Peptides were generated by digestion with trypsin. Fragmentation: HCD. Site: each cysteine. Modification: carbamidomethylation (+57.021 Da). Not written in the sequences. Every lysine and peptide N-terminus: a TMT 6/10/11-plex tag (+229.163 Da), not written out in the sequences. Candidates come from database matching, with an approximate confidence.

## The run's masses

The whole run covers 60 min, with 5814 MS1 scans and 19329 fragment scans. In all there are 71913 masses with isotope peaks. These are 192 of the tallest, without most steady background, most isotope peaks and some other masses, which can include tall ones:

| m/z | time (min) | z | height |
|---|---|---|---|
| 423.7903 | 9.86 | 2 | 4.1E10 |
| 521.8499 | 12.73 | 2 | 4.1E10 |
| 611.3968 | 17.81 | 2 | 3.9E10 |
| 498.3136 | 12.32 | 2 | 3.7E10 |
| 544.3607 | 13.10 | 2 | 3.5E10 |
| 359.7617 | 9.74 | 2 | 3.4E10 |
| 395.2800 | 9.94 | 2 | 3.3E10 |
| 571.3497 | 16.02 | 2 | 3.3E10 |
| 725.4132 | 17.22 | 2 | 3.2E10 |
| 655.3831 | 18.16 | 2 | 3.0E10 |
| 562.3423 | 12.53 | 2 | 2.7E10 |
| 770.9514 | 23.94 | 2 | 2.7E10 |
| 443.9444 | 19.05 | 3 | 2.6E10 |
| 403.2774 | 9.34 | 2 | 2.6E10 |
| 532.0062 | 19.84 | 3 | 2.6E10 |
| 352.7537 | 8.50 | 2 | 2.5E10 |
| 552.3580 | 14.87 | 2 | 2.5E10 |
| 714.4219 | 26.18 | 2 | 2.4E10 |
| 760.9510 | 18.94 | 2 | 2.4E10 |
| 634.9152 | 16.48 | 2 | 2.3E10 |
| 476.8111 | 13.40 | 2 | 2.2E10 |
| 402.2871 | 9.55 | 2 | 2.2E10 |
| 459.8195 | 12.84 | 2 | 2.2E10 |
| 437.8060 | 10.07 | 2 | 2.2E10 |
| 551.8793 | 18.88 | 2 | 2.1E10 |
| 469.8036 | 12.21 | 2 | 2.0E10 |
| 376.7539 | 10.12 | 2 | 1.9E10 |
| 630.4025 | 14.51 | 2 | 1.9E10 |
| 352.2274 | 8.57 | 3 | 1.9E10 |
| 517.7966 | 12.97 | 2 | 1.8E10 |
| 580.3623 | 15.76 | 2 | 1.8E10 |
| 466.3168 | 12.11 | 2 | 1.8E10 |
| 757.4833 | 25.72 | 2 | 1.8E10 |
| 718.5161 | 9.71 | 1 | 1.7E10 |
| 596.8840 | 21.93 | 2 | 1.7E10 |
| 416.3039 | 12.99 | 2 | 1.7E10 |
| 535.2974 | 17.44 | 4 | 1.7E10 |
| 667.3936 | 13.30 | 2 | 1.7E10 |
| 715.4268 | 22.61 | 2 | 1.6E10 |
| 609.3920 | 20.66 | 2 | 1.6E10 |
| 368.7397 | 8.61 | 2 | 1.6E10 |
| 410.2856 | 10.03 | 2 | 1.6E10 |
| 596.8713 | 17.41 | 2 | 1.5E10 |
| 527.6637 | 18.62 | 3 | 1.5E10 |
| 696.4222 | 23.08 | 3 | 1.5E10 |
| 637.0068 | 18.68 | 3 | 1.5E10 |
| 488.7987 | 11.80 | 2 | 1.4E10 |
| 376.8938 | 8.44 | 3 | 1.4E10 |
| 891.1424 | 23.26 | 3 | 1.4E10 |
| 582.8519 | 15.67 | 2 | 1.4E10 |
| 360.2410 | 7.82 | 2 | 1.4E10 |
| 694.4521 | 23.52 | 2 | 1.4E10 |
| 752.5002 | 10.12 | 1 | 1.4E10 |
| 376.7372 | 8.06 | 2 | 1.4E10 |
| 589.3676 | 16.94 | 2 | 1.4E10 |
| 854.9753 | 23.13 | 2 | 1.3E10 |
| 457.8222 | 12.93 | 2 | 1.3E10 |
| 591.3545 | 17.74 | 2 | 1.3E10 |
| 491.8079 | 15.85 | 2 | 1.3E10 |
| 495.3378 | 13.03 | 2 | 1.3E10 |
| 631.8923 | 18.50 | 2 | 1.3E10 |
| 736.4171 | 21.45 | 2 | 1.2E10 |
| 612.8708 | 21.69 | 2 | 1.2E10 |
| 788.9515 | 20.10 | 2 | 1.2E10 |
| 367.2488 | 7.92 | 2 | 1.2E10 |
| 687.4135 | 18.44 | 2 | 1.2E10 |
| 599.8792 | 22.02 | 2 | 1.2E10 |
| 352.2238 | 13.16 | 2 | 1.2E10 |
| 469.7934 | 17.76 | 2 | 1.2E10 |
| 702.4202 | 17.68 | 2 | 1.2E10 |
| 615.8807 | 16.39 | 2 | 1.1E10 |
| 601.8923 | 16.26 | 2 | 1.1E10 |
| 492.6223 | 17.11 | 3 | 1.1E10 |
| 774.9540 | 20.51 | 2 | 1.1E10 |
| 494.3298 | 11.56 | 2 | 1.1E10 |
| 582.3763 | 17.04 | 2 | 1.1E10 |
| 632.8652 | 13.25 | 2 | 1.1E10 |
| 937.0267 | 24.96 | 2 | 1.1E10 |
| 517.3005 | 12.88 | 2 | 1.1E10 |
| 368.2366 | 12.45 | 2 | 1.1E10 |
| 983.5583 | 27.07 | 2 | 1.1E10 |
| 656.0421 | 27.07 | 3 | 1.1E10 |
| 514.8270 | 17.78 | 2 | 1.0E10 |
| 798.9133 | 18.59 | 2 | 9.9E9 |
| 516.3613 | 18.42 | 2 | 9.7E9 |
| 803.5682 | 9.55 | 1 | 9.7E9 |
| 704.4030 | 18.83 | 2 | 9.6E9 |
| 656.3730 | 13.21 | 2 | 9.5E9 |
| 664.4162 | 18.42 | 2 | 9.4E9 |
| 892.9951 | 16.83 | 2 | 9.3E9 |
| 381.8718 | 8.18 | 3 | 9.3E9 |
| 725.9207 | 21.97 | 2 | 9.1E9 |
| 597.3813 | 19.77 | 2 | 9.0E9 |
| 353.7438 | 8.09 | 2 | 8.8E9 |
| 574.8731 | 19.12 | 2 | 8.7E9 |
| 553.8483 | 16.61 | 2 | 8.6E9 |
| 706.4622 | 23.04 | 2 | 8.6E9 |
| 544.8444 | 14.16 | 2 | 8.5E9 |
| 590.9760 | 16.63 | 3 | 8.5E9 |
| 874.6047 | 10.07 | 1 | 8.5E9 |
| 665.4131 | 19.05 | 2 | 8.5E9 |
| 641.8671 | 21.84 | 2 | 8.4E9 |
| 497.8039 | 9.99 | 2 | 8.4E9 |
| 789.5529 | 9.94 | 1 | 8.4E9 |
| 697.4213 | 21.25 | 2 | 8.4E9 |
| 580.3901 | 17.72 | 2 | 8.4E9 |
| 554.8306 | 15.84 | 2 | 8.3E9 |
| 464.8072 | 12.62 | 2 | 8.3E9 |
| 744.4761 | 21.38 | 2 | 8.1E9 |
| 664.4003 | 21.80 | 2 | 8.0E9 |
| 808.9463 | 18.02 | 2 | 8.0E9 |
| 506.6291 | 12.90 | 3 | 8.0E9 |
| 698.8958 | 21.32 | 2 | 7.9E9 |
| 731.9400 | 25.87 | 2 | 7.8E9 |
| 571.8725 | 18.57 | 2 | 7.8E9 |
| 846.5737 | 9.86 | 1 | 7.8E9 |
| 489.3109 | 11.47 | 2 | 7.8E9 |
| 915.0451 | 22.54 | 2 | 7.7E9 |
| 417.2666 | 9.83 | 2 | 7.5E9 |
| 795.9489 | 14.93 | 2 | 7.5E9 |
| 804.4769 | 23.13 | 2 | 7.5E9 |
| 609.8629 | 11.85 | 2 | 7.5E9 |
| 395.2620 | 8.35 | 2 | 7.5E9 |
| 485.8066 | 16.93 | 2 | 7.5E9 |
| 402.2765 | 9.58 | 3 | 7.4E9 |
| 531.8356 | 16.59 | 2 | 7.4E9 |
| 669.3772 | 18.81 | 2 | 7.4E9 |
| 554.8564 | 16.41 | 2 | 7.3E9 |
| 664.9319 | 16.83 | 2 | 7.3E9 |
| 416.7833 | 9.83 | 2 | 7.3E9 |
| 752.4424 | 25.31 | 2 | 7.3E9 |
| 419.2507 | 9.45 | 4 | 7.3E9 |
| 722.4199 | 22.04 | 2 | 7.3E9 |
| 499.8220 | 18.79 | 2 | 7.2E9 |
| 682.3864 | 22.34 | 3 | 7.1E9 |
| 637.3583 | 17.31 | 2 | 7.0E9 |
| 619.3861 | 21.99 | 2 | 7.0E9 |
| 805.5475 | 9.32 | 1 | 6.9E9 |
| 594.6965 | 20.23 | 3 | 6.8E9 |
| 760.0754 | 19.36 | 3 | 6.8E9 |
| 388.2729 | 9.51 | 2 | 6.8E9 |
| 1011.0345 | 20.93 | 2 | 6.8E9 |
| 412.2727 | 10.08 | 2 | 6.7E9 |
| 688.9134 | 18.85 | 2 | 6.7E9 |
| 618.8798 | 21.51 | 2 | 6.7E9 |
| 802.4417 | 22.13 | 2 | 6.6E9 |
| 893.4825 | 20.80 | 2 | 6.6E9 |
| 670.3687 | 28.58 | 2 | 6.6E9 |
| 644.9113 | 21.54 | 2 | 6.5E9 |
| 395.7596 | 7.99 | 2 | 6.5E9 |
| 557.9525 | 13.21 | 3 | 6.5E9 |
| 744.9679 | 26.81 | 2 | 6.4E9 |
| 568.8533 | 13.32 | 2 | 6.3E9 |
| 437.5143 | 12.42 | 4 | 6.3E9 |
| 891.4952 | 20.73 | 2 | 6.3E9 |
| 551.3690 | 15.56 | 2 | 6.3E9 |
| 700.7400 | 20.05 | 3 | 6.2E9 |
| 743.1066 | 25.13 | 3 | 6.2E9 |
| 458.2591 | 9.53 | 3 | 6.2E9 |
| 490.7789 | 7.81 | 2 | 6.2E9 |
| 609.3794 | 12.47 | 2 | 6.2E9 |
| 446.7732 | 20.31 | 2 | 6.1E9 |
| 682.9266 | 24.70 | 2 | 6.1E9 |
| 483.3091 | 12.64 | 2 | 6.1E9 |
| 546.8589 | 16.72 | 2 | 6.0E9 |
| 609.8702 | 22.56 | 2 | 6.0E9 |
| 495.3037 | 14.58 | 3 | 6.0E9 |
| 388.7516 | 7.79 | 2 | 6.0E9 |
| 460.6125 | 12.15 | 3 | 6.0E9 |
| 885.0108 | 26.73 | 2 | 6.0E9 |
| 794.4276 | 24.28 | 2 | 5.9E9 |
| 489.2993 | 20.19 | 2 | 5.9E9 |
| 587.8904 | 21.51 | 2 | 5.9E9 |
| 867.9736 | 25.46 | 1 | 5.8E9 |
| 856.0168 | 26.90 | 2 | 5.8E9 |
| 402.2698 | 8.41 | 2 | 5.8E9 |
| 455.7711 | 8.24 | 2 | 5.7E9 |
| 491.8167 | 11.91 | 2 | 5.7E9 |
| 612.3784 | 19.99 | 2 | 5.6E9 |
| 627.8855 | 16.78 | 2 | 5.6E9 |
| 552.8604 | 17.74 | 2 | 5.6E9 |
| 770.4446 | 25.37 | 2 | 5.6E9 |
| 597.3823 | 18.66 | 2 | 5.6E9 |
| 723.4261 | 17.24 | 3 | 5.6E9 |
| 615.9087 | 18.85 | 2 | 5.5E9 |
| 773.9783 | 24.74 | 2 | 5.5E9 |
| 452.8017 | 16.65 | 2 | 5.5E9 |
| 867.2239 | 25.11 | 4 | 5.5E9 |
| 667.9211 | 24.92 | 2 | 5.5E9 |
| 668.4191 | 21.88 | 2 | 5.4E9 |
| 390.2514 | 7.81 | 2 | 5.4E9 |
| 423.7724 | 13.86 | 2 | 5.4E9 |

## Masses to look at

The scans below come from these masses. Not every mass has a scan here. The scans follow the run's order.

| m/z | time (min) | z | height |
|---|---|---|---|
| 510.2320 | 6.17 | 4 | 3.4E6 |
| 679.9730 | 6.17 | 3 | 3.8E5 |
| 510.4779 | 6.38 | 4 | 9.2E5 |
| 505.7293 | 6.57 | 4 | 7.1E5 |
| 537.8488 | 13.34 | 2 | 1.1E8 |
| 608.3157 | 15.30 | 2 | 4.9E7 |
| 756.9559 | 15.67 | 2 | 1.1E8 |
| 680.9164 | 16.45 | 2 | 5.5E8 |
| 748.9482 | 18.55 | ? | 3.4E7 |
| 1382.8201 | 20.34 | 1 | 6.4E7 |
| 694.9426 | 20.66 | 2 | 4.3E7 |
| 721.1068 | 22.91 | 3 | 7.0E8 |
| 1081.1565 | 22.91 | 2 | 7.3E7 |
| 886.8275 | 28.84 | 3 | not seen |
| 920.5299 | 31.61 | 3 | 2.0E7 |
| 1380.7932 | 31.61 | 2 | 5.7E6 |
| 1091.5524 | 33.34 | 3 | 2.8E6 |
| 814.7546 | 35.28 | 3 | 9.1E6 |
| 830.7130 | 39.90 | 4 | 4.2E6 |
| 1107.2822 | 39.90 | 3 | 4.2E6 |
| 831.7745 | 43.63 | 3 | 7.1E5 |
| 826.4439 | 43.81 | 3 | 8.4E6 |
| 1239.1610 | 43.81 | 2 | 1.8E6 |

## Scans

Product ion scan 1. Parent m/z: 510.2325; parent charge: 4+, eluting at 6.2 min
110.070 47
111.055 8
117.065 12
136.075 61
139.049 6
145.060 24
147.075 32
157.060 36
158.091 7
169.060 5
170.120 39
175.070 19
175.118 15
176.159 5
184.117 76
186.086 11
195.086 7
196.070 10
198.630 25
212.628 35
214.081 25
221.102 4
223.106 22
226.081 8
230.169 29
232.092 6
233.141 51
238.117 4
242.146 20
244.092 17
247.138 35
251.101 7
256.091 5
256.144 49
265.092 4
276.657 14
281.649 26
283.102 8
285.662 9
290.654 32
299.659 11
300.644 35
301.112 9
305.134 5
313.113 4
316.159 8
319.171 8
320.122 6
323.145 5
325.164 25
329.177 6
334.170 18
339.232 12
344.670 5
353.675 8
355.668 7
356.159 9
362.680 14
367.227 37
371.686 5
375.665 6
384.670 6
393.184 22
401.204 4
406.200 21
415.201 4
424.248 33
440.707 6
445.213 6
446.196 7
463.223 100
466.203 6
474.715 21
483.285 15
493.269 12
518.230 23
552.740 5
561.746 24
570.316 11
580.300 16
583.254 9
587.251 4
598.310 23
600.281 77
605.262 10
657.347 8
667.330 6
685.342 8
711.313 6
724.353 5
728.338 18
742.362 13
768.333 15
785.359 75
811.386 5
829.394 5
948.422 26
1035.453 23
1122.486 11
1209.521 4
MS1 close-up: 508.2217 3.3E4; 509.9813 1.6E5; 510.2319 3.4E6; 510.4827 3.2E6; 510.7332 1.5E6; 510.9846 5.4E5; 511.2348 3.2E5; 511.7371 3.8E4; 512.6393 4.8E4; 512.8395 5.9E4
Candidate sequences:
1. HGSSSGSSSSYGQHGSGSR [confident]
Annotation:
110.070  immonium H
117.065  internal GS-CO
136.075  immonium Y
145.060  internal GS
147.075  internal SS-CO
157.060  internal SS-H2O
158.091  y1-NH3
175.070  internal SS
175.118  y1
184.117  b1^2
186.086  internal GQ
195.086  internal HG
212.628  b2^2
214.081  internal GSS-H2O
223.106  internal SY-CO
230.169  tag ion
232.092  internal GSS
247.138  b3-H2O^2
251.101  internal SY
256.144  b3^2
290.654  b4-H2O^2
299.659  b4^2
300.644  y6^2
319.171  y3
323.145  internal GQH
334.170  b5-H2O^2
339.232  a1
355.668  y7-H2O^2
356.159  y7-NH3^2
362.680  b6-H2O^2
367.227  b1
371.686  b6^2
384.670  y8-NH3^2
393.184  y8^2
406.200  y4
415.201  b7^2
424.248  b2
445.213  y5-H2O
446.196  y5-NH3
463.223  y5
466.203  y9-NH3^2
474.715  y9^2
483.285  a3
493.269  b3-H2O
518.230  y10^2
552.740  y11-H2O^2
561.746  y11^2
570.316  a4
580.300  b4-H2O
583.254  y6-NH3
598.310  b4
600.281  y6
605.262  y12^2
657.347  a5
667.330  b5-H2O
685.342  b5
711.313  y7-NH3
724.353  b6-H2O
728.338  y7
742.362  b6
768.333  y8-NH3
785.359  y8
811.386  b7-H2O
829.394  b7
948.422  y9
1035.453  y10
1122.486  y11
1209.521  y12

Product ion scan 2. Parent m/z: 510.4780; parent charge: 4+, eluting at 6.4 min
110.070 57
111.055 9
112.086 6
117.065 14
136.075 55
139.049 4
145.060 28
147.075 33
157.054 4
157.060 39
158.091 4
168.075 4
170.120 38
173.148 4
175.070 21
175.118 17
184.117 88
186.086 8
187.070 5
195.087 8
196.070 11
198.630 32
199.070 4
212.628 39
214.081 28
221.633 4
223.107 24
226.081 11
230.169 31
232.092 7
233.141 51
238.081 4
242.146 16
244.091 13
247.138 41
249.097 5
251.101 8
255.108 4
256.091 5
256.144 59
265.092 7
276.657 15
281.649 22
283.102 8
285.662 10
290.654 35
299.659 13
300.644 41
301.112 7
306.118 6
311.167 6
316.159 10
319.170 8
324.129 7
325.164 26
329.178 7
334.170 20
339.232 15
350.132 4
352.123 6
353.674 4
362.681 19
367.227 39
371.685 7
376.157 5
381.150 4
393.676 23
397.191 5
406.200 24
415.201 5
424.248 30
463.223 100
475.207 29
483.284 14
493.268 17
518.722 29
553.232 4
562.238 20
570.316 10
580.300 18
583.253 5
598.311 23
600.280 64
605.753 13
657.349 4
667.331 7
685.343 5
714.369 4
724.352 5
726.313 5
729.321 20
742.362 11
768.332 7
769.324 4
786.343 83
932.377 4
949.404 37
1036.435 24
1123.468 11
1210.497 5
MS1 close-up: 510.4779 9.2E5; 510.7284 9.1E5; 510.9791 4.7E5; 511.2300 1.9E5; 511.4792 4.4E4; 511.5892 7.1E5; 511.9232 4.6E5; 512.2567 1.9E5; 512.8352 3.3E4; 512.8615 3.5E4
Relative to scan 1, this peptide measures about 0.98 Da heavier. The peaks in common include that scan's b6^2, b7^2, y1, y3, y4, y5, y6 and y6^2. Moved by the same mass, divided by the ion's charge: scan 1's y7 to 729.321, y8 to 786.343, y8^2 to 393.676, y9 to 949.404, y9^2 to 475.207.
Candidate sequences:
1. HGSSSGSSSSYGQ(deam)HGSGSR [confident]
Annotation:
110.070  immonium H
112.086  immonium R-NH3
117.065  internal GS-CO
136.075  immonium Y
145.060  internal GS
147.075  internal SS-CO
157.060  internal SS-H2O
158.091  y1-NH3
175.070  internal SS
175.118  y1
184.117  b1^2
187.070  internal GQ(deam)
195.087  internal HG
212.628  b2^2
214.081  internal GSS-H2O
223.107  y5-H2O^2
230.169  tag ion
232.092  internal GSS
247.138  b3-H2O^2
251.101  internal SY
256.144  b3^2
290.654  b4-H2O^2
299.659  b4^2
300.644  y6^2
319.170  y3
324.129  internal GQ(deam)H
334.170  b5-H2O^2
339.232  a1
350.132  internal YGQ(deam)
362.681  b6-H2O^2
367.227  b1
371.685  b6^2
381.150  internal GQ(deam)HG
393.676  y8^2
406.200  y4
415.201  b7^2
424.248  b2
463.223  y5
475.207  y9^2
483.284  a3
493.268  b3-H2O
518.722  y10^2
553.232  y11-H2O^2
562.238  y11^2
570.316  a4
580.300  b4-H2O
583.253  y6-NH3
598.311  b4
600.280  y6
605.753  y12^2
657.349  a5
667.331  b5-H2O
685.343  b5
714.369  a6
724.352  b6-H2O
729.321  y7
742.362  b6
768.332  y8-H2O
769.324  y8-NH3
786.343  y8
932.377  y9-NH3
949.404  y9
1036.435  y10
1123.468  y11
1210.497  y12

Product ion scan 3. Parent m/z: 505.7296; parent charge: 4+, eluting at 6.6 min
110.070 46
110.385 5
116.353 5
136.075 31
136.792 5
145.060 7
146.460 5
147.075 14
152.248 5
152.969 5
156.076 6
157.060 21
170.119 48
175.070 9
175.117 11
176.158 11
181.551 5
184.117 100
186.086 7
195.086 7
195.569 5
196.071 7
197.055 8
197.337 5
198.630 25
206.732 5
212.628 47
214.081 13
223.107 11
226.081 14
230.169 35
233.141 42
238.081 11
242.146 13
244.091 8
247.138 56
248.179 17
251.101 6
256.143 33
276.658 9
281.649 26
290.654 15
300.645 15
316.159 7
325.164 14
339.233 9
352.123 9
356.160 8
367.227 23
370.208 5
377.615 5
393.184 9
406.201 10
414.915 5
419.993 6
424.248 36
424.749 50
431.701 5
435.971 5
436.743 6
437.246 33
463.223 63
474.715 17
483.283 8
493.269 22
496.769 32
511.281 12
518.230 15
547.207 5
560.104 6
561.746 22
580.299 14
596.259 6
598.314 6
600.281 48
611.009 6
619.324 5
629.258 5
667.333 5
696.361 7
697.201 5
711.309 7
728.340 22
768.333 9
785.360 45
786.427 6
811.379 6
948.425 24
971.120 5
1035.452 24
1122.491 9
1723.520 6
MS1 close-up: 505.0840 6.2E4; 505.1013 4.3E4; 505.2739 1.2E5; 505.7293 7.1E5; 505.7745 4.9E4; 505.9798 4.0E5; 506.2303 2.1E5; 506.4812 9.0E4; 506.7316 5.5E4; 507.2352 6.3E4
Candidate sequences: unassigned

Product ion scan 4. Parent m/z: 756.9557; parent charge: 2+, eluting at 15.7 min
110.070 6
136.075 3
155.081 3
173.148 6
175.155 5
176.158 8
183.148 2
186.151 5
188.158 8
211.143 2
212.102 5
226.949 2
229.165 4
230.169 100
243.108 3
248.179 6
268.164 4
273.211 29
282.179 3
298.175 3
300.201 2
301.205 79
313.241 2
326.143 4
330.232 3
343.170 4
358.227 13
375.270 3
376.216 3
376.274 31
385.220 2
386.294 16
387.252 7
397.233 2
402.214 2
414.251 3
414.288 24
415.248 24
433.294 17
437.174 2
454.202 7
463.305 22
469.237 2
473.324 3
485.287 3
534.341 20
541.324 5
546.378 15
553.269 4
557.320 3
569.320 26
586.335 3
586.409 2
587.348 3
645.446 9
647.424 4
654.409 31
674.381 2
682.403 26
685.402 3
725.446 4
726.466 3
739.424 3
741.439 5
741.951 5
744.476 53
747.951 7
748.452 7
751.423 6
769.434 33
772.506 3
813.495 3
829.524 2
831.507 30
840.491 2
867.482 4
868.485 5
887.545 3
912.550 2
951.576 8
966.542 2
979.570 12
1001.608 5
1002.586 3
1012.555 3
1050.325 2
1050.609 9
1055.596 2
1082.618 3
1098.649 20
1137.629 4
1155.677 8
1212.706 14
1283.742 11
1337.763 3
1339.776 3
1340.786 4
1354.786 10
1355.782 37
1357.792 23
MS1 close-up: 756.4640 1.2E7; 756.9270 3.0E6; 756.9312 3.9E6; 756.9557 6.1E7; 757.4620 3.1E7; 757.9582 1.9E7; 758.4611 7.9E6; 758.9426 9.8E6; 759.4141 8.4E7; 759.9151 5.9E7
Candidate sequences:
1. AGGPGISPLASK [confident]
Annotation:
155.081  internal GP
183.148  internal PL-CO
211.143  internal PL
212.102  internal GGP
230.169  tag ion
268.164  internal PGI
273.211  a1
282.179  internal PLA
298.175  internal ISP
301.205  b1
330.232  a2
358.227  b2
376.274  y1
387.252  a3
397.233  b3-H2O
415.248  b3
463.305  y2
534.341  y3
541.324  y9-NH3^2
569.320  b5
647.424  y4
654.409  a6
682.403  b6
726.466  y5-H2O
741.439  a7
744.476  y5
747.951  precursor-H2O^2
748.452  precursor-H2O^2 isotope
751.423  b7-H2O
769.434  b7
813.495  y6-H2O
831.507  y6
951.576  a9
979.570  b9
1001.608  y8
1050.609  b10
1137.629  b11
1155.677  y10
1212.706  y11

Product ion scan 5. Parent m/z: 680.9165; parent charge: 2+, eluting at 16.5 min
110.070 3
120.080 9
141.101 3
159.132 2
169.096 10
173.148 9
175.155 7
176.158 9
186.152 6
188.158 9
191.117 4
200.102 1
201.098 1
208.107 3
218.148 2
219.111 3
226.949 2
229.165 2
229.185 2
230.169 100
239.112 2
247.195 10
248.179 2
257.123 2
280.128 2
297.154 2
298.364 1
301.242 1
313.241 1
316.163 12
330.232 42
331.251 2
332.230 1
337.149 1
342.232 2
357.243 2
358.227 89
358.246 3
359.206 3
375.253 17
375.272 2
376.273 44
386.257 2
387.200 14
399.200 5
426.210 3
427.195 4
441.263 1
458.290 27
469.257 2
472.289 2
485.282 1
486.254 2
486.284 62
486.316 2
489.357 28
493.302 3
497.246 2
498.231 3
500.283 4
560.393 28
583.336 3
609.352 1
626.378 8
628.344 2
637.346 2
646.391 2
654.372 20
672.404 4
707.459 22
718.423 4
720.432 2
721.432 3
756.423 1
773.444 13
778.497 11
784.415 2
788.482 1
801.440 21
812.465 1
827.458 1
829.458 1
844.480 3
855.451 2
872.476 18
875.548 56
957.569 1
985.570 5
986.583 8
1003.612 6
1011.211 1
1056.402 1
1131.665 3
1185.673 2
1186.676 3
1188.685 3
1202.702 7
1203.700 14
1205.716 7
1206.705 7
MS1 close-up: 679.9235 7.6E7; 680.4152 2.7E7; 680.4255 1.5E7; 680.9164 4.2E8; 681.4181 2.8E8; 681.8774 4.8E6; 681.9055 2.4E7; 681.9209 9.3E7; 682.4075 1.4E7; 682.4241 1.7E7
Candidate sequences:
1. QQPAFALK [confident]
Annotation:
120.080  immonium F
141.101  internal PA-CO
169.096  internal PA
191.117  internal AF-CO
219.111  internal AF
230.169  tag ion
297.154  internal QPA
316.163  internal PAF
330.232  a1
358.227  b1
376.273  y1
387.200  internal PAFA
458.290  a2
469.257  b2-NH3
486.284  b2
489.357  y2
500.283  internal PAFAL
560.393  y3
583.336  b3
626.378  a4
637.346  b4-NH3
654.372  b4
672.404  precursor-NH3^2
707.459  y4
773.444  a5
778.497  y5
784.415  b5-NH3
801.440  b5
844.480  a6
855.451  b6-NH3
872.476  b6
875.548  y6
986.583  y7-NH3
1003.612  y7

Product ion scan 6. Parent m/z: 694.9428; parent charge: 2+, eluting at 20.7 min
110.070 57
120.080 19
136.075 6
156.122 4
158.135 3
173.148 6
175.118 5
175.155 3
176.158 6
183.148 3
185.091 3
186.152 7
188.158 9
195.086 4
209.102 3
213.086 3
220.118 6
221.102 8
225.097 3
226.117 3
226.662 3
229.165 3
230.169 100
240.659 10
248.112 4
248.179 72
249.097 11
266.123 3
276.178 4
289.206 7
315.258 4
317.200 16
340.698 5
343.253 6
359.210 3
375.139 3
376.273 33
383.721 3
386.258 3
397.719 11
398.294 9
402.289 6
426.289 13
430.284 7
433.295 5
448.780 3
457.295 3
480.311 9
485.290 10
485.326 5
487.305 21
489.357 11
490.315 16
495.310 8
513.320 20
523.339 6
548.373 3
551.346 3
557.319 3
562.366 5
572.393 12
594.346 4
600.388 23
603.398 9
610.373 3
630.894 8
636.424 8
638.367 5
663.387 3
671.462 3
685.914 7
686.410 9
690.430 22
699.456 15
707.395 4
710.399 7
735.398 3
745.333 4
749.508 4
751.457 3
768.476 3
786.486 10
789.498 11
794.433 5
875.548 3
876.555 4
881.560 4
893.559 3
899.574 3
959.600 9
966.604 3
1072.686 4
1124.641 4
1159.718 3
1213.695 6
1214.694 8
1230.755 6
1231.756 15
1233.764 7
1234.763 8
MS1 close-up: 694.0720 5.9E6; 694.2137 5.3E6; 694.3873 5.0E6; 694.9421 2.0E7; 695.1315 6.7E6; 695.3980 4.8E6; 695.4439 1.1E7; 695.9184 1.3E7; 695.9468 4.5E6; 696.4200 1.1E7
Candidate sequences:
1. SLGLVSLGGK [confident]
Annotation:
230.169  tag ion
289.206  a1
317.200  b1
376.273  y1
402.289  a2
430.284  b2
433.295  y2
487.305  b3
490.315  y3
572.393  a4
600.388  b4
603.398  y4
671.462  a5
690.430  y5
699.456  b5
768.476  b6-H2O
786.486  b6
789.498  y6
881.560  b7-H2O
899.574  b7
959.600  y8
1072.686  y9

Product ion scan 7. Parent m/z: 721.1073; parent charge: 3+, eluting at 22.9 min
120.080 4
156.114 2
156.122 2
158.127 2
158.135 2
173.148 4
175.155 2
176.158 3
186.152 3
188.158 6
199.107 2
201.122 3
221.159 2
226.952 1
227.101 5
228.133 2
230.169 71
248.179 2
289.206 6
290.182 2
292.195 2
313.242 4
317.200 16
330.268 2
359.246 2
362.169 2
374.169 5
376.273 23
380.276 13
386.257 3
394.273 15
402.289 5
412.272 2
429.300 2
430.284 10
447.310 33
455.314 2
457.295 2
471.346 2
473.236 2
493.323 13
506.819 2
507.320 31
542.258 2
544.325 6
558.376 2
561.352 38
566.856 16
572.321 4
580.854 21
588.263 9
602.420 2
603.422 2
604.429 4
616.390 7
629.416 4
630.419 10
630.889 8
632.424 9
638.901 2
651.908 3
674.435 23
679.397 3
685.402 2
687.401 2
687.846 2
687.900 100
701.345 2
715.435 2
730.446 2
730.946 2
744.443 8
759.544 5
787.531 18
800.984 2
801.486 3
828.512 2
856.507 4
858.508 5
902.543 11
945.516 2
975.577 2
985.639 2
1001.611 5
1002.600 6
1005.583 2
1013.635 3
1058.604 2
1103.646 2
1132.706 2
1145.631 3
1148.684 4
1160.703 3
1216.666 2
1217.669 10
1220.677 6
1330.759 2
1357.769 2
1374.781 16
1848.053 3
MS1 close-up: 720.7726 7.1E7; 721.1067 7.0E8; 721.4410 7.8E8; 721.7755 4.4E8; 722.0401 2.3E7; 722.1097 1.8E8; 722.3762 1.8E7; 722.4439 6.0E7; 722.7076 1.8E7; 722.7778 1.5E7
Candidate sequences:
1. SLKPEFVDIINAK [confident]
Annotation:
120.080  immonium F
199.107  internal PE-CO
227.101  internal PE
228.133  internal IN
230.169  tag ion
289.206  a1
317.200  b1
359.246  y1-NH3
362.169  internal FVD
374.169  internal PEF
376.273  y1
394.273  b3^2
402.289  a2
412.272  b2-H2O
429.300  y2-H2O
430.284  b2
447.310  y2
455.314  internal KP
471.346  internal LK
473.236  internal PEFV
507.320  b5^2
544.325  y3-NH3
561.352  y3
580.854  b6^2
588.263  internal PEFVD
674.435  y4
687.900  b8^2
701.345  internal PEFVDI
715.435  precursor-NH3^3
744.443  b9^2
759.544  a3
800.984  b10^2
801.486  b10^2 isotope
902.543  y6
985.639  a5
1001.611  y7
1013.635  b5
1132.706  a6
1148.684  y8
1160.703  b6
1357.769  b8-NH3

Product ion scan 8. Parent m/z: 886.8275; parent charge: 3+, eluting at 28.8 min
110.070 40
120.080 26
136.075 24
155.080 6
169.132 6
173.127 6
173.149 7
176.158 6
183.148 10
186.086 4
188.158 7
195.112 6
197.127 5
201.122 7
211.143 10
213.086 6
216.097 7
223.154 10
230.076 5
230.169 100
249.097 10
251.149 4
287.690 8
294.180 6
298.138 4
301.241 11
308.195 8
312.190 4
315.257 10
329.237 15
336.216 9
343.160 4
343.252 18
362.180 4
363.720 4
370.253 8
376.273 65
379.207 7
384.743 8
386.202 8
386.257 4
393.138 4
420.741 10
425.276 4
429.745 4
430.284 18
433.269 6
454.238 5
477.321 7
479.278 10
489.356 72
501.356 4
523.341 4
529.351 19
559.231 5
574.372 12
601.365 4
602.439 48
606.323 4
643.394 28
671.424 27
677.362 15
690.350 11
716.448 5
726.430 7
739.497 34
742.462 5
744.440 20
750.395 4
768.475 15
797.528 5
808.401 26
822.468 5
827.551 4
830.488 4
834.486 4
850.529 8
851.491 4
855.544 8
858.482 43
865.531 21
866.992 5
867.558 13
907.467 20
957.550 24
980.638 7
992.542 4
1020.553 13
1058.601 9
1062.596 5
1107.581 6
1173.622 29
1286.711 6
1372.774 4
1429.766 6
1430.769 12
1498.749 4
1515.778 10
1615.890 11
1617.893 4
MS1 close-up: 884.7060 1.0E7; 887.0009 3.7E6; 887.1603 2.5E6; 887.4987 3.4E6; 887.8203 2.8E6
Candidate sequences:
1. VTVNTNVTDLNDYLQHILK [confident]
Annotation:
110.070  immonium H
136.075  immonium Y
173.127  internal TV-CO
201.122  internal TV
216.097  internal NT
223.154  internal HI-CO
230.076  internal ND
230.169  tag ion
251.149  internal HI
301.241  a1
329.237  b1
343.160  internal DLN
370.253  y4^2
376.273  y1
379.207  internal LQH
393.138  internal NDY
430.284  b2
489.356  y2
501.356  a3
529.351  b3
602.439  y3
643.394  b4
716.448  a5
726.430  b5-H2O
739.497  y4
744.440  b5
830.488  a6
850.529  y5-NH3
858.482  b6
867.558  y5
957.550  b7
980.638  y6
1058.601  b8
1173.622  b9
1286.711  b10
1372.774  y9
1498.749  b12-NH3
1515.778  b12

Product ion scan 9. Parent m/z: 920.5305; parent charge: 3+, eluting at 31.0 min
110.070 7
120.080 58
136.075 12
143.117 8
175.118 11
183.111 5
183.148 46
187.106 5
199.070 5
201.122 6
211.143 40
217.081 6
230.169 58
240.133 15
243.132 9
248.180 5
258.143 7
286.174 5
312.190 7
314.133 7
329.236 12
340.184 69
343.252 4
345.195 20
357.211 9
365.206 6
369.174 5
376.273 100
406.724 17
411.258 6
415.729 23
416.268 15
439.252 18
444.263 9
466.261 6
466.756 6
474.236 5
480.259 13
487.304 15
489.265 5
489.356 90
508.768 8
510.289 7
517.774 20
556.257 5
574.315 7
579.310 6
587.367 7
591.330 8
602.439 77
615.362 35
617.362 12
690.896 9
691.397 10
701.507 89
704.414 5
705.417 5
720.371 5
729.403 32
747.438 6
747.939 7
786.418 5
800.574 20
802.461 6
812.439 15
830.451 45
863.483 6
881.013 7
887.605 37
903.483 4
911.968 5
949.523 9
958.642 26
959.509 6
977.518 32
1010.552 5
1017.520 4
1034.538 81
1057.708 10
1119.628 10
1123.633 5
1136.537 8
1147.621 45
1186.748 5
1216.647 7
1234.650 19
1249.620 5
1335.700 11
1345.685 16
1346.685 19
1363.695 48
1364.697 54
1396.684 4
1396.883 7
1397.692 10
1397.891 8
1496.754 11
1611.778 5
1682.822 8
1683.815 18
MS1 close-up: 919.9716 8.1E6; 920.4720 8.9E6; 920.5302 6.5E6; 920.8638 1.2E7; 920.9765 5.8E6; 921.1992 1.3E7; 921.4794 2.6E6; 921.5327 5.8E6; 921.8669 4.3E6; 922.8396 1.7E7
Candidate sequences:
1. VSAQNTFGISEPLEVASVVIIK [confident]
Annotation:
120.080  immonium F
183.111  internal IS-H2O
183.148  internal PL-CO
187.106  internal SV
199.070  internal SE-H2O
201.122  internal IS
211.143  internal PL
217.081  internal SE
230.169  tag ion
240.133  internal GIS-H2O
243.132  internal LE
258.143  internal GIS
286.174  internal SVV
314.133  internal SEP
329.236  b1
340.184  internal EPL
357.211  internal VASV
376.273  y1
416.268  b2
439.252  internal PLEV
487.304  b3
489.356  y2
510.289  internal PLEVA
587.367  a4
602.439  y3
615.362  b4
701.507  y4
729.403  b5
800.574  y5
802.461  a6
812.439  b6-H2O
830.451  b6
887.605  y6
949.523  a7
958.642  y7
959.509  b7-H2O
977.518  b7
1017.520  b8-NH3
1034.538  b8
1057.708  y8
1119.628  a9
1147.621  b9
1186.748  y9
1216.647  b10-H2O
1234.650  b10
1335.700  a11
1345.685  b11-H2O
1346.685  b11-H2O isotope
1363.695  b11
1364.697  b11 isotope
1396.883  y11
1397.891  y11 isotope

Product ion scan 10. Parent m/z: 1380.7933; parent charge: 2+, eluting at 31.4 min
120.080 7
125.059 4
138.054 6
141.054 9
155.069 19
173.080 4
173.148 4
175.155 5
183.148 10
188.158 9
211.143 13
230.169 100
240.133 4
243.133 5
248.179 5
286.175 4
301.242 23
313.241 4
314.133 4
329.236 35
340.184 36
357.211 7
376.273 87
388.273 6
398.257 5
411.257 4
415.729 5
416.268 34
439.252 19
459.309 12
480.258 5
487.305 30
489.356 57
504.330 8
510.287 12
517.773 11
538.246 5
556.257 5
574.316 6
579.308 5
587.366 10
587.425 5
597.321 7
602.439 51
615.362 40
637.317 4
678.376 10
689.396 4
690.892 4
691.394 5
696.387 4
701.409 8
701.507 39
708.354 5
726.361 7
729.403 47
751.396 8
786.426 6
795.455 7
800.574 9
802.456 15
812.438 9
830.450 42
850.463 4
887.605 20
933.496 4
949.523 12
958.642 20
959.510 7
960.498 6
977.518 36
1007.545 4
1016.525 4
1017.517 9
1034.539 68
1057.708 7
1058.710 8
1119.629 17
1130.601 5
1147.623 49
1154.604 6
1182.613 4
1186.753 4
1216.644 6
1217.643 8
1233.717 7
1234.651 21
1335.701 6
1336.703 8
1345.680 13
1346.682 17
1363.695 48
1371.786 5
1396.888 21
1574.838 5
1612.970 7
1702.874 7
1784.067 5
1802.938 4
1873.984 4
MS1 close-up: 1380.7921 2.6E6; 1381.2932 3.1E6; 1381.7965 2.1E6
Candidate sequences:
1. VSAQNTFGISEPLEVASVVIIK with an M+1 precursor [confident]
Annotation:
120.080  immonium F
183.148  internal PL-CO
211.143  internal PL
230.169  tag ion
243.133  internal LE
286.175  internal SVV
301.242  a1
314.133  internal SEP
329.236  b1
340.184  internal EPL
357.211  internal VASV
376.273  y1
388.273  a2
398.257  b2-H2O
416.268  b2
439.252  internal PLEV
459.309  a3
487.305  b3
489.356  y2
510.287  internal PLEVA
587.366  a4
597.321  internal PLEVAS
602.439  y3
615.362  b4
701.409  a5
701.507  y4
729.403  b5
800.574  y5
802.456  a6
812.438  b6-H2O
830.450  b6
887.605  y6
949.523  a7
958.642  y7
959.510  b7-H2O
960.498  b7-NH3
977.518  b7
1016.525  b8-H2O
1017.517  b8-NH3
1034.539  b8
1057.708  y8
1058.710  y8 isotope
1119.629  a9
1130.601  b9-NH3
1147.623  b9
1186.753  y9
1216.644  b10-H2O
1217.643  b10-H2O isotope
1234.651  b10
1335.701  a11
1336.703  a11 isotope
1345.680  b11-H2O
1346.682  b11-H2O isotope
1363.695  b11
1371.786  precursor-NH3^2
1396.888  y11
1612.970  y13
1702.874  b14

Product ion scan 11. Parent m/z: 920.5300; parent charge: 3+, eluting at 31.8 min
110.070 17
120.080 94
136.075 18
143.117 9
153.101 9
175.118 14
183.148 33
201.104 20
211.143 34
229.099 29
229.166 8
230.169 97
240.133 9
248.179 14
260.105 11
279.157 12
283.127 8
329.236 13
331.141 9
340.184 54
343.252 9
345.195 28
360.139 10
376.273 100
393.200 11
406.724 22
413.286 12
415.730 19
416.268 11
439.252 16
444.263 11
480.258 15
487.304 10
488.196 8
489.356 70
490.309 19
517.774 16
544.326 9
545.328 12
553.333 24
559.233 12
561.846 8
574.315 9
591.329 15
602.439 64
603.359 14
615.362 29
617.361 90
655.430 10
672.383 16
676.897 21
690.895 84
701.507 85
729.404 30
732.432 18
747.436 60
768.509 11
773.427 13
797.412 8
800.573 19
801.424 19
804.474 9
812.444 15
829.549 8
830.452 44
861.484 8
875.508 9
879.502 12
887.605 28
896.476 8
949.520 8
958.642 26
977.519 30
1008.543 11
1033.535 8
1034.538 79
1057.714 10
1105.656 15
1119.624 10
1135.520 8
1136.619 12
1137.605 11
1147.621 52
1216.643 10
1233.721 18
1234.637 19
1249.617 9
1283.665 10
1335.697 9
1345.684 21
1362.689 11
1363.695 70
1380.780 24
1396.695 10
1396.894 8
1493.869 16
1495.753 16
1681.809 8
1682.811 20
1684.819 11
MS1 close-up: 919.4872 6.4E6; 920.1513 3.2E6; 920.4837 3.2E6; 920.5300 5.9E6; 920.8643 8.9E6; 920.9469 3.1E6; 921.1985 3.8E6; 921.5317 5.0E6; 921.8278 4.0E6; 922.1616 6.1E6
Same precursor as scan 9. Shared peaks include scan 9's y2, y3, y4, y5, y6, y7, y8 and y11.
Candidate sequences:
1. VSAQNTFGISEPLEVASVVIIK [confident]
Annotation:
120.080  immonium F
183.148  internal PL-CO
211.143  internal PL
230.169  tag ion
329.236  b1
340.184  internal EPL
376.273  y1
416.268  b2
439.252  internal PLEV
487.304  b3
489.356  y2
602.439  y3
615.362  b4
701.507  y4
729.404  b5
800.573  y5
812.444  b6-H2O
830.452  b6
887.605  y6
949.520  a7
958.642  y7
977.519  b7
1034.538  b8
1057.714  y8
1119.624  a9
1147.621  b9
1216.643  b10-H2O
1335.697  a11
1345.684  b11-H2O
1363.695  b11
1396.894  y11

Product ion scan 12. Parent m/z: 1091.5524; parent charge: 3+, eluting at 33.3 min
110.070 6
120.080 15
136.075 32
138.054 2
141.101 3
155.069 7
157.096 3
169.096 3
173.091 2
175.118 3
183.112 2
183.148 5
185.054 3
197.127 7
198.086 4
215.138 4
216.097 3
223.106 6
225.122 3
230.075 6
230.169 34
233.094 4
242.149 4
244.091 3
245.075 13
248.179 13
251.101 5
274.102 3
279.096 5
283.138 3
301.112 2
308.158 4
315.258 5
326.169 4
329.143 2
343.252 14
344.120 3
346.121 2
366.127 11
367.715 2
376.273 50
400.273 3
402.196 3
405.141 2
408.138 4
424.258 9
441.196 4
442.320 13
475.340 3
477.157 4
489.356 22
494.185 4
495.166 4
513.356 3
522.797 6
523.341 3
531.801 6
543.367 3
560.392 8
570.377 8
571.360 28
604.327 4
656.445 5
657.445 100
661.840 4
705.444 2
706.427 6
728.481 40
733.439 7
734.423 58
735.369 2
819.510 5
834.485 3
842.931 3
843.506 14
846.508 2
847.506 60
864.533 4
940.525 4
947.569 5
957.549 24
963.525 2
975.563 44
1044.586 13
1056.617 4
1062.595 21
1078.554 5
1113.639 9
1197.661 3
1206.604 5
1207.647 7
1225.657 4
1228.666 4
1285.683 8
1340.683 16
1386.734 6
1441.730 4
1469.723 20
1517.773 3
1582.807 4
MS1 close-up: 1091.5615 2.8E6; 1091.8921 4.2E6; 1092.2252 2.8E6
Candidate sequences: no peptide assigned

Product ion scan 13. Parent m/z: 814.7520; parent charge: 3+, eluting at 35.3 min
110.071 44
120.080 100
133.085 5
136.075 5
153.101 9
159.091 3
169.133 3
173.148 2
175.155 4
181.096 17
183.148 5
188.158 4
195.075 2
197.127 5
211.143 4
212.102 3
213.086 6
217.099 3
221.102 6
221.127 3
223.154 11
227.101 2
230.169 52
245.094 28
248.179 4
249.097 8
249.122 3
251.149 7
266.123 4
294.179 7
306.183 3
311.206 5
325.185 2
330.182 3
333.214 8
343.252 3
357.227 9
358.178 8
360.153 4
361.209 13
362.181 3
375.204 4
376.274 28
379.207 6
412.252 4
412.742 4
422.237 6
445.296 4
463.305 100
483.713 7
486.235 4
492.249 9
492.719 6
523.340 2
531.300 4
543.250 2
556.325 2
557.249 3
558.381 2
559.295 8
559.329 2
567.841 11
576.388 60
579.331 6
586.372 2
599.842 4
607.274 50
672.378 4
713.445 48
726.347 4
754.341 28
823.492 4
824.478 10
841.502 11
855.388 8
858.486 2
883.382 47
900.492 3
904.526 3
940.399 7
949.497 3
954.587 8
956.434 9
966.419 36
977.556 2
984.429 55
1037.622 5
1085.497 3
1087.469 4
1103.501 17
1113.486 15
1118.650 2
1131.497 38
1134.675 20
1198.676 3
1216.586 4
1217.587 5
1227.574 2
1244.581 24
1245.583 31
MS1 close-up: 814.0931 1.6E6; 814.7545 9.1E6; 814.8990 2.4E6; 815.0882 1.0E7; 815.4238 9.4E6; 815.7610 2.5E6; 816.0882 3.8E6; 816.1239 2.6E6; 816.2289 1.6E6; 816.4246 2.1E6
Candidate sequences:
1. MMDFETFLPM(ox)LQHISK [confident]
Annotation:
110.071  immonium H
120.080  immonium F
183.148  internal LP-CO
211.143  internal LP
217.099  internal PM(ox)-CO
221.127  internal TF-CO
223.154  internal HI-CO
230.169  tag ion
245.094  internal PM(ox)
249.122  internal TF
251.149  internal HI
266.123  internal QH
333.214  a1
357.227  y4^2
358.178  internal LPM(ox)
361.209  b1
376.274  y1
379.207  internal LQH
412.252  y5-H2O^2
412.742  y5-NH3^2
445.296  y2-H2O
463.305  y2
486.235  internal PM(ox)LQ
492.249  b2
558.381  y3-H2O
567.841  y8-CH4SO^2
576.388  y3
599.842  y8^2
607.274  b3
713.445  y4
726.347  a4
754.341  b4
823.492  y5-H2O
824.478  y5-NH3
841.502  y5
855.388  a5
883.382  b5
954.587  y6
956.434  a6
966.419  b6-H2O
984.429  b6
1037.622  y7-CH4SO
1103.501  a7
1113.486  b7-H2O
1131.497  b7
1134.675  y8-CH4SO
1198.676  y8
1216.586  a8
1217.587  a8 isotope
1244.581  b8
1245.583  b8 isotope

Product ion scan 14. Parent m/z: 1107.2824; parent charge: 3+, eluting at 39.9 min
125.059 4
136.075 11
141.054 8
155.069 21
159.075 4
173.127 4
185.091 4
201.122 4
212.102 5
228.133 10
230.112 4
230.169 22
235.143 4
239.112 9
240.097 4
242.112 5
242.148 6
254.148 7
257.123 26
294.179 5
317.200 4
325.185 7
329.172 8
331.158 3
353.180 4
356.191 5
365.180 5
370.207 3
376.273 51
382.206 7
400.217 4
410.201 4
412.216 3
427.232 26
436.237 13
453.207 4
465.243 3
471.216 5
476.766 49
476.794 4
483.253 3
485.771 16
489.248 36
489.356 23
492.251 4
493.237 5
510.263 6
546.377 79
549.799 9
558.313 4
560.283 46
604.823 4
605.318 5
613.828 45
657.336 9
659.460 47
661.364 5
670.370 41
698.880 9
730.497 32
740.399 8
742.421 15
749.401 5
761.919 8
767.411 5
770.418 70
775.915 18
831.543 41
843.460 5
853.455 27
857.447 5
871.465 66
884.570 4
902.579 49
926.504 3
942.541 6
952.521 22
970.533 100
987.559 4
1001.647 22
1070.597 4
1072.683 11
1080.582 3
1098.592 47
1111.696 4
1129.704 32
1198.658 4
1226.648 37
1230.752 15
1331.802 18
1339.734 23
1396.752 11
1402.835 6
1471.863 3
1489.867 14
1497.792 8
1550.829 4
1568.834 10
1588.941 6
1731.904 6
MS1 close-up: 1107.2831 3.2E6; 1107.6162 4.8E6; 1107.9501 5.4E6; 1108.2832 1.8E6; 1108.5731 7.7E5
Candidate sequences:
1. SGDAPITVQQLGTAYVSATTGAVATALGLK [confident]
Annotation:
136.075  immonium Y
159.075  internal GT
173.127  internal TV-CO
201.122  internal TV
212.102  internal GTA-H2O
228.133  internal VQ
230.112  internal GTA
230.169  tag ion
242.148  internal QL
257.123  internal QQ
317.200  b1
331.158  internal ATTG
356.191  internal VQQ
370.207  internal QQL
376.273  y1
400.217  internal QLGT
489.248  b3
489.356  y2
546.377  y3
560.283  b4
657.336  b5
659.460  y4
730.497  y5
742.421  a6
770.418  b6
831.543  y6
853.455  b7-H2O
871.465  b7
884.570  y7-H2O
902.579  y7
942.541  a8
952.521  b8-H2O
970.533  b8
1001.647  y8
1070.597  a9
1072.683  y9
1080.582  b9-H2O
1098.592  b9
1111.696  y10-H2O
1129.704  y10
1198.658  a10
1226.648  b10
1230.752  y11
1331.802  y12
1339.734  b11
1396.752  b12
1402.835  y13
1471.863  y14-H2O
1489.867  y14
1497.792  b13
1550.829  b14-H2O
1568.834  b14
1588.941  y15
1731.904  b15

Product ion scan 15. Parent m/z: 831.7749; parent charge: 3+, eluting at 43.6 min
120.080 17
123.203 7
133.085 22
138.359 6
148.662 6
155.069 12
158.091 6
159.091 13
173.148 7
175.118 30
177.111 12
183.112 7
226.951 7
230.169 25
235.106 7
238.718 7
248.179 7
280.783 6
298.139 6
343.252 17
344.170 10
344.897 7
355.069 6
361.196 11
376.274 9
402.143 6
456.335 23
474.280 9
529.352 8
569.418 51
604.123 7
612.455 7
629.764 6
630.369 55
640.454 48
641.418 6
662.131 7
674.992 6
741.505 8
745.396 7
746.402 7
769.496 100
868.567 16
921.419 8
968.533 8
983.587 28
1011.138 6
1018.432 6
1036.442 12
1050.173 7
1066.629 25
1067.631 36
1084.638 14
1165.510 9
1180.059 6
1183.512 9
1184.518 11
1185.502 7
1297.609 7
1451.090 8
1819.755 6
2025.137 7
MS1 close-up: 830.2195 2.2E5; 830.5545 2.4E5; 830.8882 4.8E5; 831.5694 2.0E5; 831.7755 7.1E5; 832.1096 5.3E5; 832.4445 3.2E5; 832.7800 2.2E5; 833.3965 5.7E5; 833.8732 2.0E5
Candidate sequences: none found

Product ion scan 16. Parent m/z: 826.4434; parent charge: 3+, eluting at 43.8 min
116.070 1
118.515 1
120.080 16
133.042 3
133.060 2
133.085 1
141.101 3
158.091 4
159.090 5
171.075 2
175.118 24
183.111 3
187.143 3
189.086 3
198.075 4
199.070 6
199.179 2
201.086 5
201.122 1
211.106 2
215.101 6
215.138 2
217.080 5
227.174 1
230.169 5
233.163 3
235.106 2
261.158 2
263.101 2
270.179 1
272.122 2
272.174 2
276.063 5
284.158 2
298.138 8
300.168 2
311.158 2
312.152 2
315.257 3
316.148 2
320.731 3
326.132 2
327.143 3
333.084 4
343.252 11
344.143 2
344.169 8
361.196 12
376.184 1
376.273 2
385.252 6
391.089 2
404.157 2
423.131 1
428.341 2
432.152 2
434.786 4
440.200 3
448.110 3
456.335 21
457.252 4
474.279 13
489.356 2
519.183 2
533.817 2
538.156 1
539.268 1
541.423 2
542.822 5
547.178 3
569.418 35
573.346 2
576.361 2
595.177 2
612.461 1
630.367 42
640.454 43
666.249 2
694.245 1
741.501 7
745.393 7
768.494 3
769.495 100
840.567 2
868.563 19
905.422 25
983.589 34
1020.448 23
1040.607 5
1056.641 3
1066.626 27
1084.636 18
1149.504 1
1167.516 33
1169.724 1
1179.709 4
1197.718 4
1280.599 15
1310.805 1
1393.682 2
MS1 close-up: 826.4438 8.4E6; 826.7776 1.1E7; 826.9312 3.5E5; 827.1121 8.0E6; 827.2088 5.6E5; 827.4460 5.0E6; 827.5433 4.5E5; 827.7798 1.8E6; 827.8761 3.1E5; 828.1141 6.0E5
Candidate sequences:
1. LLLAEVDTLLFDCDGVLWR [confident]
Annotation:
120.080  immonium F
133.042  immonium C(cam)
158.091  y1-NH3
159.090  immonium W
175.118  y1
187.143  internal TL-CO
189.086  internal DT-CO
199.070  internal DT-H2O
199.179  internal LL-CO
201.086  internal AE
215.101  internal VD
215.138  internal TL
217.080  internal DT
227.174  internal LL
230.169  tag ion
233.163  internal LF-CO
235.106  internal FD-CO
261.158  internal LF
263.101  internal FD
270.179  internal GVL
272.122  internal DGV
272.174  internal LW-CO
276.063  internal DC
298.138  internal VDT-H2O
300.168  internal LW
315.257  a1
316.148  internal VDT
326.132  internal EVD-H2O
333.084  internal CDG
343.252  b1
344.143  internal EVD
344.169  y2-NH3
361.196  y2
376.184  internal LFD
391.089  internal DCD
423.131  internal FDC
428.341  a2
432.152  internal CDGV
448.110  internal DCDG
456.335  b2
457.252  y3-NH3
474.279  y3
538.156  internal FDCD
541.423  a3
569.418  b3
573.346  y4
612.461  a4
630.367  y5
640.454  b4
741.501  a5
745.393  y6
769.495  b5
840.567  a6
868.563  b6
905.422  y7
983.589  b7
1020.448  y8
1056.641  a8
1066.626  b8-H2O
1084.636  b8
1149.504  y9-H2O
1167.516  y9
1169.724  a9
1179.709  b9-H2O
1197.718  b9
1280.599  y10
1310.805  b10
1393.682  y11

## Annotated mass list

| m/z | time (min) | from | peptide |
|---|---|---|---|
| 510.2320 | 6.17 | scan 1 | HGSSSGSSSSYGQHGSGSR |
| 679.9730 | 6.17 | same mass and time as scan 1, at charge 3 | HGSSSGSSSSYGQHGSGSR |
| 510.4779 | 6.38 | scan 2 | HGSSSGSSSSYGQ(deam)HGSGSR |
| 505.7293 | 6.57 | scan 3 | not assigned |
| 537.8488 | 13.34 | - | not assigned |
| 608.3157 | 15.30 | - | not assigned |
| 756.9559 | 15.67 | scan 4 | AGGPGISPLASK |
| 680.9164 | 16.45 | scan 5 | QQPAFALK |
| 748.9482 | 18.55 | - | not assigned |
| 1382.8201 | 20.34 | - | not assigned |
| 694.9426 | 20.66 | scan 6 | SLGLVSLGGK |
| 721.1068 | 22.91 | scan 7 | SLKPEFVDIINAK |
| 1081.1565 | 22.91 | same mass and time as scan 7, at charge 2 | SLKPEFVDIINAK |
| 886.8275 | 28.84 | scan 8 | VTVNTNVTDLNDYLQHILK |
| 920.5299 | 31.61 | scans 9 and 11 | VSAQNTFGISEPLEVASVVIIK |
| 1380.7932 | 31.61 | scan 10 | VSAQNTFGISEPLEVASVVIIK with an M+1 precursor |
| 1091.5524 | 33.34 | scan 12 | not assigned |
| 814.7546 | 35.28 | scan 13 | MMDFETFLPM(ox)LQHISK |
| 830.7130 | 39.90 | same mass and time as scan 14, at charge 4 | SGDAPITVQQLGTAYVSATTGAVATALGLK |
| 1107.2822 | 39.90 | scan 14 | SGDAPITVQQLGTAYVSATTGAVATALGLK |
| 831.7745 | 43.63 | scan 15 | not assigned |
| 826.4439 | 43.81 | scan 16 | LLLAEVDTLLFDCDGVLWR |
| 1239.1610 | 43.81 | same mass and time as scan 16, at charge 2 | LLLAEVDTLLFDCDGVLWR |